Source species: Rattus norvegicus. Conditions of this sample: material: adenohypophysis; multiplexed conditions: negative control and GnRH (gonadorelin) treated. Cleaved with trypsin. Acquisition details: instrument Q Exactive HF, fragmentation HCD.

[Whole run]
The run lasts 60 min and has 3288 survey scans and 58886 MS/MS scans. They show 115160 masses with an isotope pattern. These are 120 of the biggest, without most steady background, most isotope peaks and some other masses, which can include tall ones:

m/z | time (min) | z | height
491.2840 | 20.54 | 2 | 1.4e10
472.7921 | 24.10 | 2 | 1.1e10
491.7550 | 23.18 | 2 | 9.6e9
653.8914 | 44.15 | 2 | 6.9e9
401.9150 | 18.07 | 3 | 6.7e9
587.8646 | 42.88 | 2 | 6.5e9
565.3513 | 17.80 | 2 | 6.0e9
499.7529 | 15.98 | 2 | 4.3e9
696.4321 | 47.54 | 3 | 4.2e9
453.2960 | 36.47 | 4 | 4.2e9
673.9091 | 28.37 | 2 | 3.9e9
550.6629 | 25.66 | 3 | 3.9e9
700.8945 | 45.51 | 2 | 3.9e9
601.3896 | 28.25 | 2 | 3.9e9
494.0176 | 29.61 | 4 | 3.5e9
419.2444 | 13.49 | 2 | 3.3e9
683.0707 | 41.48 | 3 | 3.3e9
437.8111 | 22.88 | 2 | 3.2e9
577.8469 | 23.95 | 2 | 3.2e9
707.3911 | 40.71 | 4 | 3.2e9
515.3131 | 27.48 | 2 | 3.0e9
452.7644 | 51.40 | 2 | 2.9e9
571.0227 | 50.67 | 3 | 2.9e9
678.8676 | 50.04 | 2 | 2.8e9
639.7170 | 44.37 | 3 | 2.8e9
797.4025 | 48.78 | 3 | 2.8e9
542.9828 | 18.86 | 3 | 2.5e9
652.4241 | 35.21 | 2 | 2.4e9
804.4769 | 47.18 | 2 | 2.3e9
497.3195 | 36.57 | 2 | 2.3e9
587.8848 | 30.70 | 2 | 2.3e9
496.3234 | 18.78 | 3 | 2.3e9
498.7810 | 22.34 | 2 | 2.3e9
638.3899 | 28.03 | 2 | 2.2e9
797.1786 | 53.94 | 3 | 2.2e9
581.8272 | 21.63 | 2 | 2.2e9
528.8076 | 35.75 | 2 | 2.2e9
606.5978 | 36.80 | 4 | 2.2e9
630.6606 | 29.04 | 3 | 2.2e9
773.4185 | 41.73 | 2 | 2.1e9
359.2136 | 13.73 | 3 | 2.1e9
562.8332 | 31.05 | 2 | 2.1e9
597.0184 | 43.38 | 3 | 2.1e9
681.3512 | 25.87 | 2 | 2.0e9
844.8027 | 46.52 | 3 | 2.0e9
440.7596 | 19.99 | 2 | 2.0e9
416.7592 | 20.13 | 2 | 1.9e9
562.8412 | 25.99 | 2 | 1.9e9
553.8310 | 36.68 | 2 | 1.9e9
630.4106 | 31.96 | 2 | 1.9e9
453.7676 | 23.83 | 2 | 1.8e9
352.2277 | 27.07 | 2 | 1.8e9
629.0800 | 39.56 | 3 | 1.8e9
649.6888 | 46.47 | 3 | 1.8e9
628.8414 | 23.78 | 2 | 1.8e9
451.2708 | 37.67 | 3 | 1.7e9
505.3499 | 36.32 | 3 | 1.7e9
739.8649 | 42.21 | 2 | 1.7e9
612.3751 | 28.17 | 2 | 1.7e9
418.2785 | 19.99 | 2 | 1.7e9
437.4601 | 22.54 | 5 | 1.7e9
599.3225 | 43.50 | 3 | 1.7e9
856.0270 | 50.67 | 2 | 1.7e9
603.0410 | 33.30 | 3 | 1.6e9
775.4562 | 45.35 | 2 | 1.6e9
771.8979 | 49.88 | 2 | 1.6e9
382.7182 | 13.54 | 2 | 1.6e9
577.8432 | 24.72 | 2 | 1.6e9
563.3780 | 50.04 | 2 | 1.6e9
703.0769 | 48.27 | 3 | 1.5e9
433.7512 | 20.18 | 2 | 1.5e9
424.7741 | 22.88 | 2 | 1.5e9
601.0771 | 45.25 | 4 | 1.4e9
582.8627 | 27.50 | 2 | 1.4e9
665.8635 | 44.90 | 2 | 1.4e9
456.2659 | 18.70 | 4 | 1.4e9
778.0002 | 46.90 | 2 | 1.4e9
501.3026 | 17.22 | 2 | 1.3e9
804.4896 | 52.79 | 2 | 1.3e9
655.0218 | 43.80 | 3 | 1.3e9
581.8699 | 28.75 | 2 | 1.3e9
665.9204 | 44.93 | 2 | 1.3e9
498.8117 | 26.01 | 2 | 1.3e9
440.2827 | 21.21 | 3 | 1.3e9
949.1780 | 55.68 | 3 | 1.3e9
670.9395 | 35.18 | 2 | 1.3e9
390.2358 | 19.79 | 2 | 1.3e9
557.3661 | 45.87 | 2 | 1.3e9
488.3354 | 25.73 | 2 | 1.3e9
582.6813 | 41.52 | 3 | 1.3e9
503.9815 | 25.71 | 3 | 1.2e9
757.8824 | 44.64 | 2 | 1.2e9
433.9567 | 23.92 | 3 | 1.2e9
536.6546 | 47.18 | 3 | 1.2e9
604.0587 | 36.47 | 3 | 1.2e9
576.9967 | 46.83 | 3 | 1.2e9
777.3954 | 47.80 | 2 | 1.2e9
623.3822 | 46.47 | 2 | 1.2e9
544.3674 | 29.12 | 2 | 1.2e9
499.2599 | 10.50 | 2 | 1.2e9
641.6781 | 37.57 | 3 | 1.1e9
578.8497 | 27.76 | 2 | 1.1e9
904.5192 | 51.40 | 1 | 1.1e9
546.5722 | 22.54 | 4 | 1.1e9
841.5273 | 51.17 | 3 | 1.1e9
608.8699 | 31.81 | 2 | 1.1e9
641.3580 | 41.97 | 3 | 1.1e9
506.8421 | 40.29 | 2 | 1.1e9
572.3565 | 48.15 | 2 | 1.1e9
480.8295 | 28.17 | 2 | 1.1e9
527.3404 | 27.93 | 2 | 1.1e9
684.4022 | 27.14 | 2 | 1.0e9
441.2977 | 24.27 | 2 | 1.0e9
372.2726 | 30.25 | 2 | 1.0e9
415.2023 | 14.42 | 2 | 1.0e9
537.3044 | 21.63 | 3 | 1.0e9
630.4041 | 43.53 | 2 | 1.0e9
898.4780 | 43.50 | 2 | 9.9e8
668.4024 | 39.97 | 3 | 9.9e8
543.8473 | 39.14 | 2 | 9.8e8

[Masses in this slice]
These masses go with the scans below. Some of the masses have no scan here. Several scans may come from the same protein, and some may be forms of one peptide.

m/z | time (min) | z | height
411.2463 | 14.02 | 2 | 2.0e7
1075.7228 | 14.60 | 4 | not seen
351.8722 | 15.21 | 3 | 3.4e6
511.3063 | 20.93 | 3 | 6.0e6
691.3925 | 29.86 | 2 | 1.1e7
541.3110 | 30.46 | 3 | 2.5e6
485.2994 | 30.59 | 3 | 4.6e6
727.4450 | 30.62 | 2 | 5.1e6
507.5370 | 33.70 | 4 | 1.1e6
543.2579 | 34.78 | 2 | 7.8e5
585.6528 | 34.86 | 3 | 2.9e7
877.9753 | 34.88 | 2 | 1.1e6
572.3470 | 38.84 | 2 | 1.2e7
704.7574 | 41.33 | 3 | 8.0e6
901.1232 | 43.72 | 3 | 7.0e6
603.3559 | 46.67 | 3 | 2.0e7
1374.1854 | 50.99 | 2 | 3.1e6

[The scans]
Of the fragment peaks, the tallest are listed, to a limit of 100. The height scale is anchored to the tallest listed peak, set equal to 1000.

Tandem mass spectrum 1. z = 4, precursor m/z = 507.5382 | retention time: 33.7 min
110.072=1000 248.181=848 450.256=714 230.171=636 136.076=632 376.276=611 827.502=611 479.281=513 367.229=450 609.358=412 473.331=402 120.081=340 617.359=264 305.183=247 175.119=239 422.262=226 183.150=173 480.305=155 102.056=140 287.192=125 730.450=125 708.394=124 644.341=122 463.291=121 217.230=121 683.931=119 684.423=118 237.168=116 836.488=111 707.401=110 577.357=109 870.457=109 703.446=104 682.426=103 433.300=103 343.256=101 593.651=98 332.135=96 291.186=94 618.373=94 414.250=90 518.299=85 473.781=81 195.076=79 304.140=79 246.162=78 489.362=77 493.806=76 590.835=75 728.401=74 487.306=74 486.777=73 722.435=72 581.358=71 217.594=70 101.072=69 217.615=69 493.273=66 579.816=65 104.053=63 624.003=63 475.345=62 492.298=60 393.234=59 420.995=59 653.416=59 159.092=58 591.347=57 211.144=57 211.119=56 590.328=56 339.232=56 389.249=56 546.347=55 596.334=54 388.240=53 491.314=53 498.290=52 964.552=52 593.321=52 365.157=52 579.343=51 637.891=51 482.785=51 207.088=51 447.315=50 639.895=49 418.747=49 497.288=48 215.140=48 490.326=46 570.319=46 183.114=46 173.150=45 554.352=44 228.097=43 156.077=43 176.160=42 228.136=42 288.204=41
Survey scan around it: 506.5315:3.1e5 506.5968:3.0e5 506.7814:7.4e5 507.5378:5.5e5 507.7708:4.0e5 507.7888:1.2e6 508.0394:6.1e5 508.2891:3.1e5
Leading candidate: unidentified

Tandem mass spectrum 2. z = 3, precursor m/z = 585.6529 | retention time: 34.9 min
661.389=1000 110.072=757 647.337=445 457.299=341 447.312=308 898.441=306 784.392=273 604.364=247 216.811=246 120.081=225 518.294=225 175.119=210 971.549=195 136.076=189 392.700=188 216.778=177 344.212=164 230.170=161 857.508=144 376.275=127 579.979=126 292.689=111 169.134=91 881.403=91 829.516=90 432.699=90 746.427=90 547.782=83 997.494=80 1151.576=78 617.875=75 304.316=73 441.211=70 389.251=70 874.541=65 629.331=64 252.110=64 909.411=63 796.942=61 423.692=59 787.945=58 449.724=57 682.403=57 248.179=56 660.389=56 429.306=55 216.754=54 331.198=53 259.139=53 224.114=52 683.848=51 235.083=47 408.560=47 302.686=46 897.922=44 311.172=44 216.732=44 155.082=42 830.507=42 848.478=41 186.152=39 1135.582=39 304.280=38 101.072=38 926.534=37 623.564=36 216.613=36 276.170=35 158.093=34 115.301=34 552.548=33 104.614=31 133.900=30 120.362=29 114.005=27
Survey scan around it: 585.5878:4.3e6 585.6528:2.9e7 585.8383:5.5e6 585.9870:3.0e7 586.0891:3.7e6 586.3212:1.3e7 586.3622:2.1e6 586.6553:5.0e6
Leading candidate: [TMT6plex]-NLFGPVNHEELTR (secure, 99%)
Source protein: Cyclin-dependent kinase inhibitor 1B (Cdkn1b, A0ABK0LCD0)
Fragment ions:
- y1, 175.119
- y2, 276.170
- y3, 389.251
- y4, 518.294
- y5, 647.337
- y6, 784.392
- y6²⁺, 392.700
- y7, 898.441
- y7²⁺, 449.724
- y8, 997.494
- y9²⁺, 547.782
- y10, 1151.576
- b1, 344.212
- b2, 457.299
- b3, 604.364
- b4, 661.389
- b6, 857.508
- b7, 971.549
- b10²⁺, 683.848
- y1-NH3, 158.093
- y2-NH3, 259.139
- y5-H2O, 629.331
- y7-NH3, 881.403
- y7-NH3²⁺, 441.211
- a2, 429.306
- a6, 829.516
- precursor-NH3³⁺, 579.979
- internal-GP, 155.082
- internal-NH-CO, 224.114
- internal-NH, 252.110
- internal-PVN, 311.172
- H immonium, 110.072
- F immonium, 120.081
- intact tag, 230.170

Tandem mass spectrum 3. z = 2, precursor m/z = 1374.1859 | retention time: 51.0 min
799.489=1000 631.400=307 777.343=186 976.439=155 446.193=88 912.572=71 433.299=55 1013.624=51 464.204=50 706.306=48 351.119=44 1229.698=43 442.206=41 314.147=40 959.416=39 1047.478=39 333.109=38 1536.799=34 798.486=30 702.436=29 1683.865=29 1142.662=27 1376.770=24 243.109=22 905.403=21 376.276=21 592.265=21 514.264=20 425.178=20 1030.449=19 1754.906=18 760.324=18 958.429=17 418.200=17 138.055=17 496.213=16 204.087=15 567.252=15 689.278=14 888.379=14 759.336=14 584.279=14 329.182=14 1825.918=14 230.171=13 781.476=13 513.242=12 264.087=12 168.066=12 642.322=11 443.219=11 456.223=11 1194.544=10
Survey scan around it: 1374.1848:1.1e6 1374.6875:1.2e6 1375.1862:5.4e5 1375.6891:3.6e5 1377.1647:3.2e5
Leading candidate: no reliable match

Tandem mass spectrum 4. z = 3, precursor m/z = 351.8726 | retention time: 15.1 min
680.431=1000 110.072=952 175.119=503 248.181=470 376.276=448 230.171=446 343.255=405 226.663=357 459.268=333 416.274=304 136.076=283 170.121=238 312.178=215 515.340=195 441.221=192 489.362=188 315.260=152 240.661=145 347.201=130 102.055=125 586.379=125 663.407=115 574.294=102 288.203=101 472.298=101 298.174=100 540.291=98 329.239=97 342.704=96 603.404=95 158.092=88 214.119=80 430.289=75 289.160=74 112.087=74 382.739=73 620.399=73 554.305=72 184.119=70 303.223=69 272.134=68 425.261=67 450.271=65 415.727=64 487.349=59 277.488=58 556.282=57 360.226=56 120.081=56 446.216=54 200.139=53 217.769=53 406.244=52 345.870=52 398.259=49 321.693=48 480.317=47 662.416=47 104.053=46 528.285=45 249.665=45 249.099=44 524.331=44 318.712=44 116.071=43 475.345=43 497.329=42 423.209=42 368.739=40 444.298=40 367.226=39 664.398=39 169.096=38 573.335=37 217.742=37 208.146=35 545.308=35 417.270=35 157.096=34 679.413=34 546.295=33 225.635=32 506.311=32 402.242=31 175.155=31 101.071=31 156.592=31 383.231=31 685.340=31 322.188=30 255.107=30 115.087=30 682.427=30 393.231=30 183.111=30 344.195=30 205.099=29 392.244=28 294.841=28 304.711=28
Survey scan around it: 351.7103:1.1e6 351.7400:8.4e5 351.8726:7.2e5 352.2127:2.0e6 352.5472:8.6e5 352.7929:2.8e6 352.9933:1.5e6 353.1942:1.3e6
Leading candidate: [TMT6plex]-HLAQEAR (favoured, 75%) or none of these (outside chance, 25%)
Source protein: Inositol 1,4,5-trisphosphate-gated calcium channel ITPR2 (Itpr2, P29995), if the peptide is right
Fragment ions:
- y1, 175.119
- y5, 574.294
- y6²⁺, 344.195
- b1, 367.226
- b1²⁺, 184.119
- b2, 480.317
- b2²⁺, 240.661
- b4, 679.413
- y1-NH3, 158.092
- y5-H2O, 556.282
- precursor-H2O³⁺, 345.870
- Q immonium, 101.071
- E immonium, 102.055
- H immonium, 110.072
- R-NH3 immonium, 112.087
- intact tag, 230.171

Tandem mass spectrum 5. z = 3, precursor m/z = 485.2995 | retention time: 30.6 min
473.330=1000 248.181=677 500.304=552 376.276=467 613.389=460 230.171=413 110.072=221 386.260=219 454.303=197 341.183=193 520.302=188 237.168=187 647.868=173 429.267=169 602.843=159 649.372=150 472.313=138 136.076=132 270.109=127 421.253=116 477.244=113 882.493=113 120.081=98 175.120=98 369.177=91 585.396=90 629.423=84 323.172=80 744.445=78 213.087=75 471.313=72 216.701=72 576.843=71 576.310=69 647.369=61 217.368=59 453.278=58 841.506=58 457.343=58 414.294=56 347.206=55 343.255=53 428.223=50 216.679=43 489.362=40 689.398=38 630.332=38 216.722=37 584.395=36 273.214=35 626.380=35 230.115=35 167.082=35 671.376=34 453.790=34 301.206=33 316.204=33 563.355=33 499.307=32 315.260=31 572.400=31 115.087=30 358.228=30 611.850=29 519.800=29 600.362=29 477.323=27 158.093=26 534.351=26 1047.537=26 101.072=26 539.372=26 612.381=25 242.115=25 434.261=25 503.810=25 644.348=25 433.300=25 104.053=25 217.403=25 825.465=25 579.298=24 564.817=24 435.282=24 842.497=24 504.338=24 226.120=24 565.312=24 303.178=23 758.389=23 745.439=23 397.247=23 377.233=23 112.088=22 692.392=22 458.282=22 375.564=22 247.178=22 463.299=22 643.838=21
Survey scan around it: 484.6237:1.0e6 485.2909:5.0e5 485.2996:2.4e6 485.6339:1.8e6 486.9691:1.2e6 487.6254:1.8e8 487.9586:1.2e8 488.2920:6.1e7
Leading candidate: [TMT6plex]-AQALPN[Deamidated]GVPK[TMT6plex] (secure, 99%)
Source protein: (E3-independent) E2 ubiquitin-conjugating enzyme (Ube2o, A0A8I6A0W6)
Fragment ions:
- y1, 376.276
- y2, 473.330
- y2²⁺, 237.168
- y3, 572.400
- y4, 629.423
- y5, 744.445
- y6, 841.506
- y6²⁺, 421.253
- b1, 301.206
- b2, 429.267
- b3, 500.304
- b4, 613.389
- b6, 825.465
- b7, 882.493
- a1, 273.214
- a3, 472.313
- a4, 585.396
- internal-PN[Deamidated]G, 270.109
- internal-PN[Deamidated]GV, 369.177
- Q immonium, 101.072
- intact tag, 230.171

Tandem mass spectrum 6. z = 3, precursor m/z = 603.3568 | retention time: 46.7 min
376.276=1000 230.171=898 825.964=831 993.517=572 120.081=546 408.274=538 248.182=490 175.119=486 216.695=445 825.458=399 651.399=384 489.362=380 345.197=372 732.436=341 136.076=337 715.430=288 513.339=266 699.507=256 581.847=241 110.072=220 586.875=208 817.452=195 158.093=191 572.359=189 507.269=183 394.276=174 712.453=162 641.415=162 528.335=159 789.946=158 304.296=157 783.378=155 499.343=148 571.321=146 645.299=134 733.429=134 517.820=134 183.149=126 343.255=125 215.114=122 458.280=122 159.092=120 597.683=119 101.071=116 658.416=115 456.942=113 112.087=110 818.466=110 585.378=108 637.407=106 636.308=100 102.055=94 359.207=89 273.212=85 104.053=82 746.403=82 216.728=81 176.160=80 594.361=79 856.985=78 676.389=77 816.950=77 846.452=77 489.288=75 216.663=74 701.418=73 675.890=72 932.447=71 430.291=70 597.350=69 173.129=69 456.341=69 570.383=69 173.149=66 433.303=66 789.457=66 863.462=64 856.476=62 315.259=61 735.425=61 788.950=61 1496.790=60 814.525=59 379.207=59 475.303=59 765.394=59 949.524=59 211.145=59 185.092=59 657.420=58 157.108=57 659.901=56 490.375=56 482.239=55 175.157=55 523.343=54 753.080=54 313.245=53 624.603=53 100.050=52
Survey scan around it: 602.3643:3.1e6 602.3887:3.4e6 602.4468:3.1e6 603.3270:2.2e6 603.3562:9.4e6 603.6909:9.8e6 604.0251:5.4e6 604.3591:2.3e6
Leading candidate: [TMT6plex]-DLK[TMT6plex]PIFEQFGR (uncertain, 50%) or [TMT6plex]-DLK[TMT6plex]PLFEQFGR (uncertain, 50%)
Source protein: CUGBP, Elav-like family member 5 (Celf5, D4A8V0)
Fragment ions for the leading candidate:
- y1, 175.119
- y3, 379.207
- y4, 507.269
- y5, 636.308
- y6, 783.378
- y8, 993.517
- y9²⁺, 675.890
- y10²⁺, 732.436
- b1, 345.197
- b2, 458.280
- b3²⁺, 408.274
- b5²⁺, 513.339
- b6²⁺, 586.875
- b7²⁺, 651.399
- b8²⁺, 715.430
- b9²⁺, 788.950
- y1-H2O, 157.108
- y1-NH3, 158.093
- y2-NH3, 215.114
- a2, 430.291
- precursor-H2O³⁺, 597.350
- precursor-NH3³⁺, 597.683
- Q immonium, 101.071
- E immonium, 102.055
- R-NH3 immonium, 112.087
- F immonium, 120.081
- intact tag, 230.171
- y9²⁺ M+1, 676.389
- b9²⁺ M+1, 789.457

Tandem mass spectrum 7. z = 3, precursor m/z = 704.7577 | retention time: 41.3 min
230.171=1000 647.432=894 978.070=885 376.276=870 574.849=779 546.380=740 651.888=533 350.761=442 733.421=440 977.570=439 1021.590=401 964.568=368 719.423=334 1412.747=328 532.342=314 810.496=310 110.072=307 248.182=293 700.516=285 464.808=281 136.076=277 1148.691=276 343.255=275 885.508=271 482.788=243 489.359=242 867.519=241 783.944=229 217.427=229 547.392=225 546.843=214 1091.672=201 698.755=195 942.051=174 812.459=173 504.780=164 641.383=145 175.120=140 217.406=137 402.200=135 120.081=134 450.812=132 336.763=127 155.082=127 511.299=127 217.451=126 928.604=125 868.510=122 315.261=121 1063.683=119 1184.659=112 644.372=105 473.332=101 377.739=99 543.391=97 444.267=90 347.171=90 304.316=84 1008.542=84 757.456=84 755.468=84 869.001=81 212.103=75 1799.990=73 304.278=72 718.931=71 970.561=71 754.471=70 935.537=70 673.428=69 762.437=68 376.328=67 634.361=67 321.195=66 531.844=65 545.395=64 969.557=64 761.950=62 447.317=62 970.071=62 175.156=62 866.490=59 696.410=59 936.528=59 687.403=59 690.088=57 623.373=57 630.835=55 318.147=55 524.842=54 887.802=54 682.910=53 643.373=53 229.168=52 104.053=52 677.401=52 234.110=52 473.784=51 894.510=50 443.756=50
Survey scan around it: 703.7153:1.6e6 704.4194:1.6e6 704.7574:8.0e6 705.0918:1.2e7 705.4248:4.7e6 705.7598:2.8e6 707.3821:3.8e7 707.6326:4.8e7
Leading candidate: [TMT6plex]-LK[TMT6plex]PMYGPGYTGLK[TMT6plex] (secure, 99%)
Source protein: Ubiquitin carboxyl-terminal hydrolase (Usp13, A0ABK0M4U5)
Fragment ions:
- y1, 376.276
- y2, 489.359
- y3, 546.380
- y4, 647.432
- y5, 810.496
- y6, 867.519
- y7, 964.568
- y7²⁺, 482.788
- y8, 1021.590
- y8²⁺, 511.299
- y9, 1184.659
- y11, 1412.747
- y12²⁺, 885.508
- b1, 343.255
- b2, 700.516
- b2²⁺, 350.761
- b4, 928.604
- b4²⁺, 464.808
- b5, 1091.672
- b6, 1148.691
- b6²⁺, 574.849
- b7²⁺, 623.373
- b8²⁺, 651.888
- b9²⁺, 733.421
- b10²⁺, 783.944
- b11²⁺, 812.459
- b12²⁺, 869.001
- y7-H2O²⁺, 473.784
- b8-NH3²⁺, 643.373
- a1, 315.261
- a5, 1063.683
- precursor-H2O³⁺, 698.755
- internal-GP, 155.082
- internal-GPG, 212.103
- internal-YGP, 318.147
- M immonium, 104.053
- Y immonium, 136.076
- intact tag, 230.171

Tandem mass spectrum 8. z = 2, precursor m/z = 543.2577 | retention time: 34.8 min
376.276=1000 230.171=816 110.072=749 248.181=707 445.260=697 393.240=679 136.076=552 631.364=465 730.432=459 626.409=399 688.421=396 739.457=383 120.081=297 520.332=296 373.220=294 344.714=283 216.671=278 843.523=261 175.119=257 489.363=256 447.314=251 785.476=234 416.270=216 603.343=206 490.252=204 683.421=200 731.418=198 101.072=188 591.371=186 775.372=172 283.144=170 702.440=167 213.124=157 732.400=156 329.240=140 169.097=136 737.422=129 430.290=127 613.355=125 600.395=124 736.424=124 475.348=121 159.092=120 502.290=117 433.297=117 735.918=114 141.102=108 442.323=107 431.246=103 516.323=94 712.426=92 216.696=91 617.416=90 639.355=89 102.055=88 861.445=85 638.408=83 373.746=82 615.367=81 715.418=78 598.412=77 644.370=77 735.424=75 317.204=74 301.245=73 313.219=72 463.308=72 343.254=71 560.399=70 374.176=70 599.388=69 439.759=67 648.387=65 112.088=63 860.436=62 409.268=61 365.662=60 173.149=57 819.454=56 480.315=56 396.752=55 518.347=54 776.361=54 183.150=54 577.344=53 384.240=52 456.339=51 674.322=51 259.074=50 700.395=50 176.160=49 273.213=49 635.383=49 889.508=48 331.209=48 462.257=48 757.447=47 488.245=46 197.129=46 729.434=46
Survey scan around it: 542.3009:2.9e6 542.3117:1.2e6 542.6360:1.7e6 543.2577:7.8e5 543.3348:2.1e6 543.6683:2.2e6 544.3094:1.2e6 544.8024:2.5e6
Leading candidate: no peptide assigned

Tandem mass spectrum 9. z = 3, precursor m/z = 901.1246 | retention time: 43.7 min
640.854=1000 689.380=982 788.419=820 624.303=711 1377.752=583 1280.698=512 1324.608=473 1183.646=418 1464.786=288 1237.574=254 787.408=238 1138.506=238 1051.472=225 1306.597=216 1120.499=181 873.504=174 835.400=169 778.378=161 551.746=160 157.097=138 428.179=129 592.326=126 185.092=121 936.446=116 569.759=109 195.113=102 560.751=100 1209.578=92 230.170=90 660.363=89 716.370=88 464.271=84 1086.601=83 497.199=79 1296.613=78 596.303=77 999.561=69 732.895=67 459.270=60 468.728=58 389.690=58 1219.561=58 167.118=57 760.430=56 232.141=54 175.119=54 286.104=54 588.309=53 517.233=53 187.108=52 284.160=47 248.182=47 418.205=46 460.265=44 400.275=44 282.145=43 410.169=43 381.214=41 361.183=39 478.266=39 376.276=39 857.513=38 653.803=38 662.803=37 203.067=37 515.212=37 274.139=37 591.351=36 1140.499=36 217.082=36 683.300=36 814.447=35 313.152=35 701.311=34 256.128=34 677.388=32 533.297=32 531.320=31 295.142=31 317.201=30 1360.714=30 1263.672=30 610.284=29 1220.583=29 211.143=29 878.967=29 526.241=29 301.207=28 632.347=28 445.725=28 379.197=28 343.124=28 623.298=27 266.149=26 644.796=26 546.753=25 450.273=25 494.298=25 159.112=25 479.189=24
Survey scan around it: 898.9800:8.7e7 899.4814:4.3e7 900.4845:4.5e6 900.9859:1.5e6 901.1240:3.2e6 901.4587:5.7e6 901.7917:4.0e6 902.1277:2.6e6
Leading candidate: [TMT6plex]-SFC[Carbamidomethyl]PGGTDSVSPPPSVIAQENLGR (secure, 99%)
Source protein: (E3-independent) E2 ubiquitin-conjugating enzyme (Ube2o, A0A8I6A0W6)
Fragment ions:
- y1, 175.119
- y2, 232.141
- y4, 459.270
- y5, 588.309
- y6, 716.370
- y7, 787.408
- y9, 999.561
- y10, 1086.601
- y11, 1183.646
- y11²⁺, 592.326
- y12, 1280.698
- y12²⁺, 640.854
- y13, 1377.752
- y13²⁺, 689.380
- y14, 1464.786
- y14²⁺, 732.895
- b1, 317.201
- b2, 464.271
- b3, 624.303
- b5, 778.378
- b6, 835.400
- b7, 936.446
- b8, 1051.472
- b9, 1138.506
- b10, 1237.574
- b11, 1324.608
- y12-NH3, 1263.672
- y13-NH3, 1360.714
- b9-H2O, 1120.499
- b10-H2O, 1219.561
- b11-H2O, 1306.597
- a3, 596.303
- a10, 1209.578
- a11, 1296.613
- internal-SP-CO, 157.097
- internal-SV-CO, 159.112
- internal-PP-CO, 167.118
- internal-SP, 185.092
- internal-SV, 187.108
- internal-PP, 195.113
- internal-DS, 203.067
- internal-TD, 217.082
- internal-SVS-H2O, 256.128
- internal-VSP-H2O, 266.149
- internal-SVS, 274.139
- internal-SPP, 282.145
- internal-VSP, 284.160
- internal-PGGT, 313.152
- internal-SPPP, 379.197
- internal-VSPP, 381.214
- internal-PGGTD, 428.179
- internal-PPPSV, 478.266
- internal-PPSVI, 494.298
- internal-PGGTDS, 515.212
- internal-PPPSVI, 591.351
- intact tag, 230.170

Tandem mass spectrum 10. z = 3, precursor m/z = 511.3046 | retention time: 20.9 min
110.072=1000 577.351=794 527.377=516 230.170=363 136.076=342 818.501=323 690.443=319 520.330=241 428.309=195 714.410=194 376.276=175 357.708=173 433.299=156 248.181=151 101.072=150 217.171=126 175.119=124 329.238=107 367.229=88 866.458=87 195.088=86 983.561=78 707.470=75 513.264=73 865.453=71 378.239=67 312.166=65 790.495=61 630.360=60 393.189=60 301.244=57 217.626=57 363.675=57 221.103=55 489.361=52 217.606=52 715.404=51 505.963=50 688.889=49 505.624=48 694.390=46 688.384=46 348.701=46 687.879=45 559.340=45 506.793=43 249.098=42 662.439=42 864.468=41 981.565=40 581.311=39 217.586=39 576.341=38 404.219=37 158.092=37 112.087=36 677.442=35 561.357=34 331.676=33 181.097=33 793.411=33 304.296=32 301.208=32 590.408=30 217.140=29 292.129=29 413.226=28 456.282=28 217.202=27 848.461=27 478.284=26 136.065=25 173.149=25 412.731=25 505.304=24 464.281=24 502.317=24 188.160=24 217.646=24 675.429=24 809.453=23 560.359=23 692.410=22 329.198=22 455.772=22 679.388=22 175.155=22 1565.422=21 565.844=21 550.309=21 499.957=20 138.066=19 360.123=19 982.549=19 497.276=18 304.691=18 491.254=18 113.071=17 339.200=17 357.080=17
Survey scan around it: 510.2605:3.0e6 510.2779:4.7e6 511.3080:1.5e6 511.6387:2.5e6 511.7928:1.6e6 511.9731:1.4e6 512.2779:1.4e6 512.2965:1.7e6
Leading candidate: [TMT6plex]-VVVYQHGSGK[TMT6plex] (secure, 99%)
Source protein: Small ribosomal subunit protein uS9m (Mrps9, A6INQ7)
Fragment ions:
- y1, 376.276
- y2, 433.299
- y3, 520.330
- y4, 577.351
- y5, 714.410
- y5²⁺, 357.708
- b1, 329.238
- b2, 428.309
- b3, 527.377
- b4, 690.443
- b5, 818.501
- b6²⁺, 478.284
- b7²⁺, 506.793
- b8²⁺, 550.309
- y3-H2O, 502.317
- y4-H2O, 559.340
- y5-H2O²⁺, 348.701
- y6-H2O²⁺, 412.731
- y6-NH3²⁺, 413.226
- a1, 301.244
- precursor-H2O³⁺, 505.304
- precursor-NH3³⁺, 505.624
- internal-HG, 195.088
- internal-YQ, 292.129
- Q immonium, 101.072
- H immonium, 110.072
- Y immonium, 136.076
- intact tag, 230.170
- precursor-NH3³⁺ M+1, 505.963

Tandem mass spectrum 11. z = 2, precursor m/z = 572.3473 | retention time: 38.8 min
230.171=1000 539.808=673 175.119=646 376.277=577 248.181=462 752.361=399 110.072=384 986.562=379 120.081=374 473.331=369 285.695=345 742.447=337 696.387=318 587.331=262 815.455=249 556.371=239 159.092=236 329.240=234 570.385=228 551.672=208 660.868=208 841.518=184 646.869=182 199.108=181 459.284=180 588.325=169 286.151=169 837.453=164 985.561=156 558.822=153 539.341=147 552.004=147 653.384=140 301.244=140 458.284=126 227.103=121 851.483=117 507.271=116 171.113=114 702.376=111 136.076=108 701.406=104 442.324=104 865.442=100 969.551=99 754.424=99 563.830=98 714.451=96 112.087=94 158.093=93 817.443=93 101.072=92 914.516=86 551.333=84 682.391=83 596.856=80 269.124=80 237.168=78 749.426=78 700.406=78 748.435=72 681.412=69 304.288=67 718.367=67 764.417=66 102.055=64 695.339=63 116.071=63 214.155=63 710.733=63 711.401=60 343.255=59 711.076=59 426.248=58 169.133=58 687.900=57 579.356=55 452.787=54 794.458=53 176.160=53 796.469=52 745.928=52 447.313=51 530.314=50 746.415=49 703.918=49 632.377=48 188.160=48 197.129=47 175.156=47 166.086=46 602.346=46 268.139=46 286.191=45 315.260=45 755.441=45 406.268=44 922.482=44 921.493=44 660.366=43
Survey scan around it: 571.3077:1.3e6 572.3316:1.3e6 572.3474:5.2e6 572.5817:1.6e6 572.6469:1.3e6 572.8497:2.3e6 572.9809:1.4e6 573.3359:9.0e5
Leading candidate: [TMT6plex]-VINWVQR (secure, 99%)
Source protein: Influenza virus NS1A binding protein (Predicted), isoform CRA_b (Ivns1abp, A6ICS0)
Fragment ions:
- y1, 175.119
- y4, 588.325
- y5, 702.376
- y6, 815.455
- b1, 329.240
- b2, 442.324
- b3, 556.371
- b4, 742.447
- b5, 841.518
- y1-NH3, 158.093
- y2-NH3, 286.151
- b3-NH3, 539.341
- a1, 301.244
- a4, 714.451
- precursor-NH3²⁺, 563.830
- Q immonium, 101.072
- R-NH3 immonium, 112.087
- W immonium, 159.092
- intact tag, 230.171

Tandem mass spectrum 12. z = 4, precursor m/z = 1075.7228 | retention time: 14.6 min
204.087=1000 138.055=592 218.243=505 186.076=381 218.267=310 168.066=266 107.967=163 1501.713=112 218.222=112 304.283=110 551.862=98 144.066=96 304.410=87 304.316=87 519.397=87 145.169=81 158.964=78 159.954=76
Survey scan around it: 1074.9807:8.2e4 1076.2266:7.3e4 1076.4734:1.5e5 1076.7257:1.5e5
Leading candidate: none found

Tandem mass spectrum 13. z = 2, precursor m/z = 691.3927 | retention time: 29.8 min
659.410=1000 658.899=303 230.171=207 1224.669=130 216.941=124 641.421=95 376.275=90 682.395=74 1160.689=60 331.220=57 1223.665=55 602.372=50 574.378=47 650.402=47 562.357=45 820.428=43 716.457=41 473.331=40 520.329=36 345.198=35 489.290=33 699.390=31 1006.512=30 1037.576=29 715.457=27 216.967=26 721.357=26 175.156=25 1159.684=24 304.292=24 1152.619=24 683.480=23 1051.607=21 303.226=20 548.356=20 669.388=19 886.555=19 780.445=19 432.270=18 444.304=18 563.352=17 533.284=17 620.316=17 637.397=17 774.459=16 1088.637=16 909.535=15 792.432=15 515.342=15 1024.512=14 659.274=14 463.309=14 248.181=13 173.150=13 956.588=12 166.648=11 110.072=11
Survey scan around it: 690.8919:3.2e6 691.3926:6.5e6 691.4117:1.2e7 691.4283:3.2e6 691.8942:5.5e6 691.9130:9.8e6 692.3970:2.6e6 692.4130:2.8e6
Leading candidate: [TMT6plex]-DSTSTVWK[TMT6plex] (probable, 90%)
Source protein: Eukaryotic translation initiation factor 4E family member 3 (Eif4e3, A0ABZ3NNP1)
Fragment ions:
- y1, 376.275
- y2, 562.357
- y7, 1037.576
- b1, 345.198
- b3, 533.284
- b4, 620.316
- b5, 721.357
- b6, 820.428
- b7, 1006.512
- a6, 792.432
- precursor-H2O²⁺, 682.395
- intact tag, 230.171

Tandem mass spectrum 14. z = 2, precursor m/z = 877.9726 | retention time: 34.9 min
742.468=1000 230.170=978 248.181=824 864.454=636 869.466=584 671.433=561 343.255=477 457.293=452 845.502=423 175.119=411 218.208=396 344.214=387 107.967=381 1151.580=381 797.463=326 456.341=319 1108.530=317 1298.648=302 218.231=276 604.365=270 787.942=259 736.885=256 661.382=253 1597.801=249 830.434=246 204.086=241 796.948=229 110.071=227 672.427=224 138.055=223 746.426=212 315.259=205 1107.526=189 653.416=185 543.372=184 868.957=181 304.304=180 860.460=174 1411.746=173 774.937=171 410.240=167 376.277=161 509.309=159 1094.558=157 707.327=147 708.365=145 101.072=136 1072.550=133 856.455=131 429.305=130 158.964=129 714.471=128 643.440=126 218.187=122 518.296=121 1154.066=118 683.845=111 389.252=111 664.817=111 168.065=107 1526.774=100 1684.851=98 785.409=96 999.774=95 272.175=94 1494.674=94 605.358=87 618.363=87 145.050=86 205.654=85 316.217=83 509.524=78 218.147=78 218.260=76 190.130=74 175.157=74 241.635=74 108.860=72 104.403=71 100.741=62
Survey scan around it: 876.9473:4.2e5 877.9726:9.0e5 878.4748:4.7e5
The same neutral mass as scan 2, at another charge and at about the same time. The peaks in common include scan 2's b2, b3, b4, b10²⁺, y1, y3, y4 and y10.
Leading candidate: [TMT6plex]-NLFGPVNHEELTR (secure, 98%)
Source protein: Cyclin-dependent kinase inhibitor 1B (Cdkn1b, A0ABK0LCD0)
Fragment ions:
- y1, 175.119
- y3, 389.252
- y4, 518.296
- y9, 1094.558
- y10, 1151.580
- y11, 1298.648
- y12, 1411.746
- b1, 344.214
- b2, 457.293
- b3, 604.365
- b4, 661.382
- b10²⁺, 683.845
- a1, 316.217
- a2, 429.305
- precursor-H2O²⁺, 868.957
- precursor-NH3²⁺, 869.466
- H immonium, 110.071
- intact tag, 230.170

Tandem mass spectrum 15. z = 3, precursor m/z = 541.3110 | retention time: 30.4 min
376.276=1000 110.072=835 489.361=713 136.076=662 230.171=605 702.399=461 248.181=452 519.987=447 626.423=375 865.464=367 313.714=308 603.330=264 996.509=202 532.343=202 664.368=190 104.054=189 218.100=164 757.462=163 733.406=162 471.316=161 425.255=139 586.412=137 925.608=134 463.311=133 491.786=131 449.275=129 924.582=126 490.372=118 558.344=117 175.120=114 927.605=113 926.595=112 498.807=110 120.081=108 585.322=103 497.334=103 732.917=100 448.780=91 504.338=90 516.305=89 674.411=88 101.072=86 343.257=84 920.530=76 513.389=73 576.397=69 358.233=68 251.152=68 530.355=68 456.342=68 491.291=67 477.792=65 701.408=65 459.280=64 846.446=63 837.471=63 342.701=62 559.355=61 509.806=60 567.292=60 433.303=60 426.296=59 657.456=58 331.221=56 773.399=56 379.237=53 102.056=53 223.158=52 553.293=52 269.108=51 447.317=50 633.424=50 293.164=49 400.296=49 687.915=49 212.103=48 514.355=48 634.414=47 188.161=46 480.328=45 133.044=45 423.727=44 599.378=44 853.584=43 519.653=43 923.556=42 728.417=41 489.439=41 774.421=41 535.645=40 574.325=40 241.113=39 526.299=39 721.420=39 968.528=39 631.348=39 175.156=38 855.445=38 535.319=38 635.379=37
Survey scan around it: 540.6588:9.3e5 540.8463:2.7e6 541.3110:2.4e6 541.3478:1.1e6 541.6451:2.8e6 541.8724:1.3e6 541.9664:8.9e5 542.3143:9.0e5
Leading candidate: [TMT6plex]-TGQSVYMHLK[TMT6plex] (secure, 99%)
Source protein: Ubiquitin carboxyl-terminal hydrolase (Usp13, A0ABK0M4U5)
Fragment ions:
- y1, 376.276
- y2, 489.361
- y3, 626.423
- y3²⁺, 313.714
- y4, 757.462
- y4²⁺, 379.237
- y5, 920.530
- b1, 331.221
- b3, 516.305
- b4, 603.330
- b5, 702.399
- b6, 865.464
- b7, 996.509
- b8²⁺, 567.292
- b4-H2O, 585.322
- a5, 674.411
- a6, 837.471
- internal-HL-CO, 223.158
- internal-MH-CO, 241.113
- internal-HL, 251.152
- internal-MH, 269.108
- Q immonium, 101.072
- M immonium, 104.054
- H immonium, 110.072
- Y immonium, 136.076
- intact tag, 230.171

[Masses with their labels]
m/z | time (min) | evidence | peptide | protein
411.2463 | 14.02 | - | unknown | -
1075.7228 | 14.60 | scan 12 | unknown | -
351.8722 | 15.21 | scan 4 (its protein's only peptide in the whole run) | [TMT6plex]-HLAQEAR (uncertain) | Itpr2, if the peptide is right (rests on one peptide)
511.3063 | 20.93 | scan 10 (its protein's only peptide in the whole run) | [TMT6plex]-VVVYQHGSGK[TMT6plex] | Mrps9 (rests on one peptide)
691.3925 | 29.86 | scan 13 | [TMT6plex]-DSTSTVWK[TMT6plex] | Eif4e3
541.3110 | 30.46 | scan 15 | [TMT6plex]-TGQSVYMHLK[TMT6plex] | Usp13
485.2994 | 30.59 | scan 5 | [TMT6plex]-AQALPN[Deamidated]GVPK[TMT6plex] | Ube2o
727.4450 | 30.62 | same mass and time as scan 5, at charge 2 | [TMT6plex]-AQALPN[Deamidated]GVPK[TMT6plex] | Ube2o
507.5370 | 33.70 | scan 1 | unknown | -
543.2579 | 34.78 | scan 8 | unknown | -
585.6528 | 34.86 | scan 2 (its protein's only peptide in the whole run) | [TMT6plex]-NLFGPVNHEELTR | Cdkn1b (rests on one peptide)
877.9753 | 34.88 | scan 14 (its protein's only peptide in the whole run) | [TMT6plex]-NLFGPVNHEELTR | Cdkn1b (rests on one peptide)
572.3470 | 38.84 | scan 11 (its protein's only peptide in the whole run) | [TMT6plex]-VINWVQR | Ivns1abp (rests on one peptide)
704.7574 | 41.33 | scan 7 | [TMT6plex]-LK[TMT6plex]PMYGPGYTGLK[TMT6plex] | Usp13
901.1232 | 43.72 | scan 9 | [TMT6plex]-SFC[Carbamidomethyl]PGGTDSVSPPPSVIAQENLGR | Ube2o
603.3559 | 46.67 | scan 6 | [TMT6plex]-DLK[TMT6plex]PIFEQFGR (I or L uncertain) | Celf5
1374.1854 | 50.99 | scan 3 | unknown | -

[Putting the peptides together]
- Scans 5 and 9: 2 peptides of (E3-independent) E2 ubiquitin-conjugating enzyme (Ube2o, A0A8I6A0W6). These scans cover residues 310-333 and 1155-1164 of its 1291 residues.
- Scans 7 and 15: 2 peptides of Ubiquitin carboxyl-terminal hydrolase (Usp13, A0ABK0M4U5). These scans cover residues 82-91 and 325-337 of its 906 residues.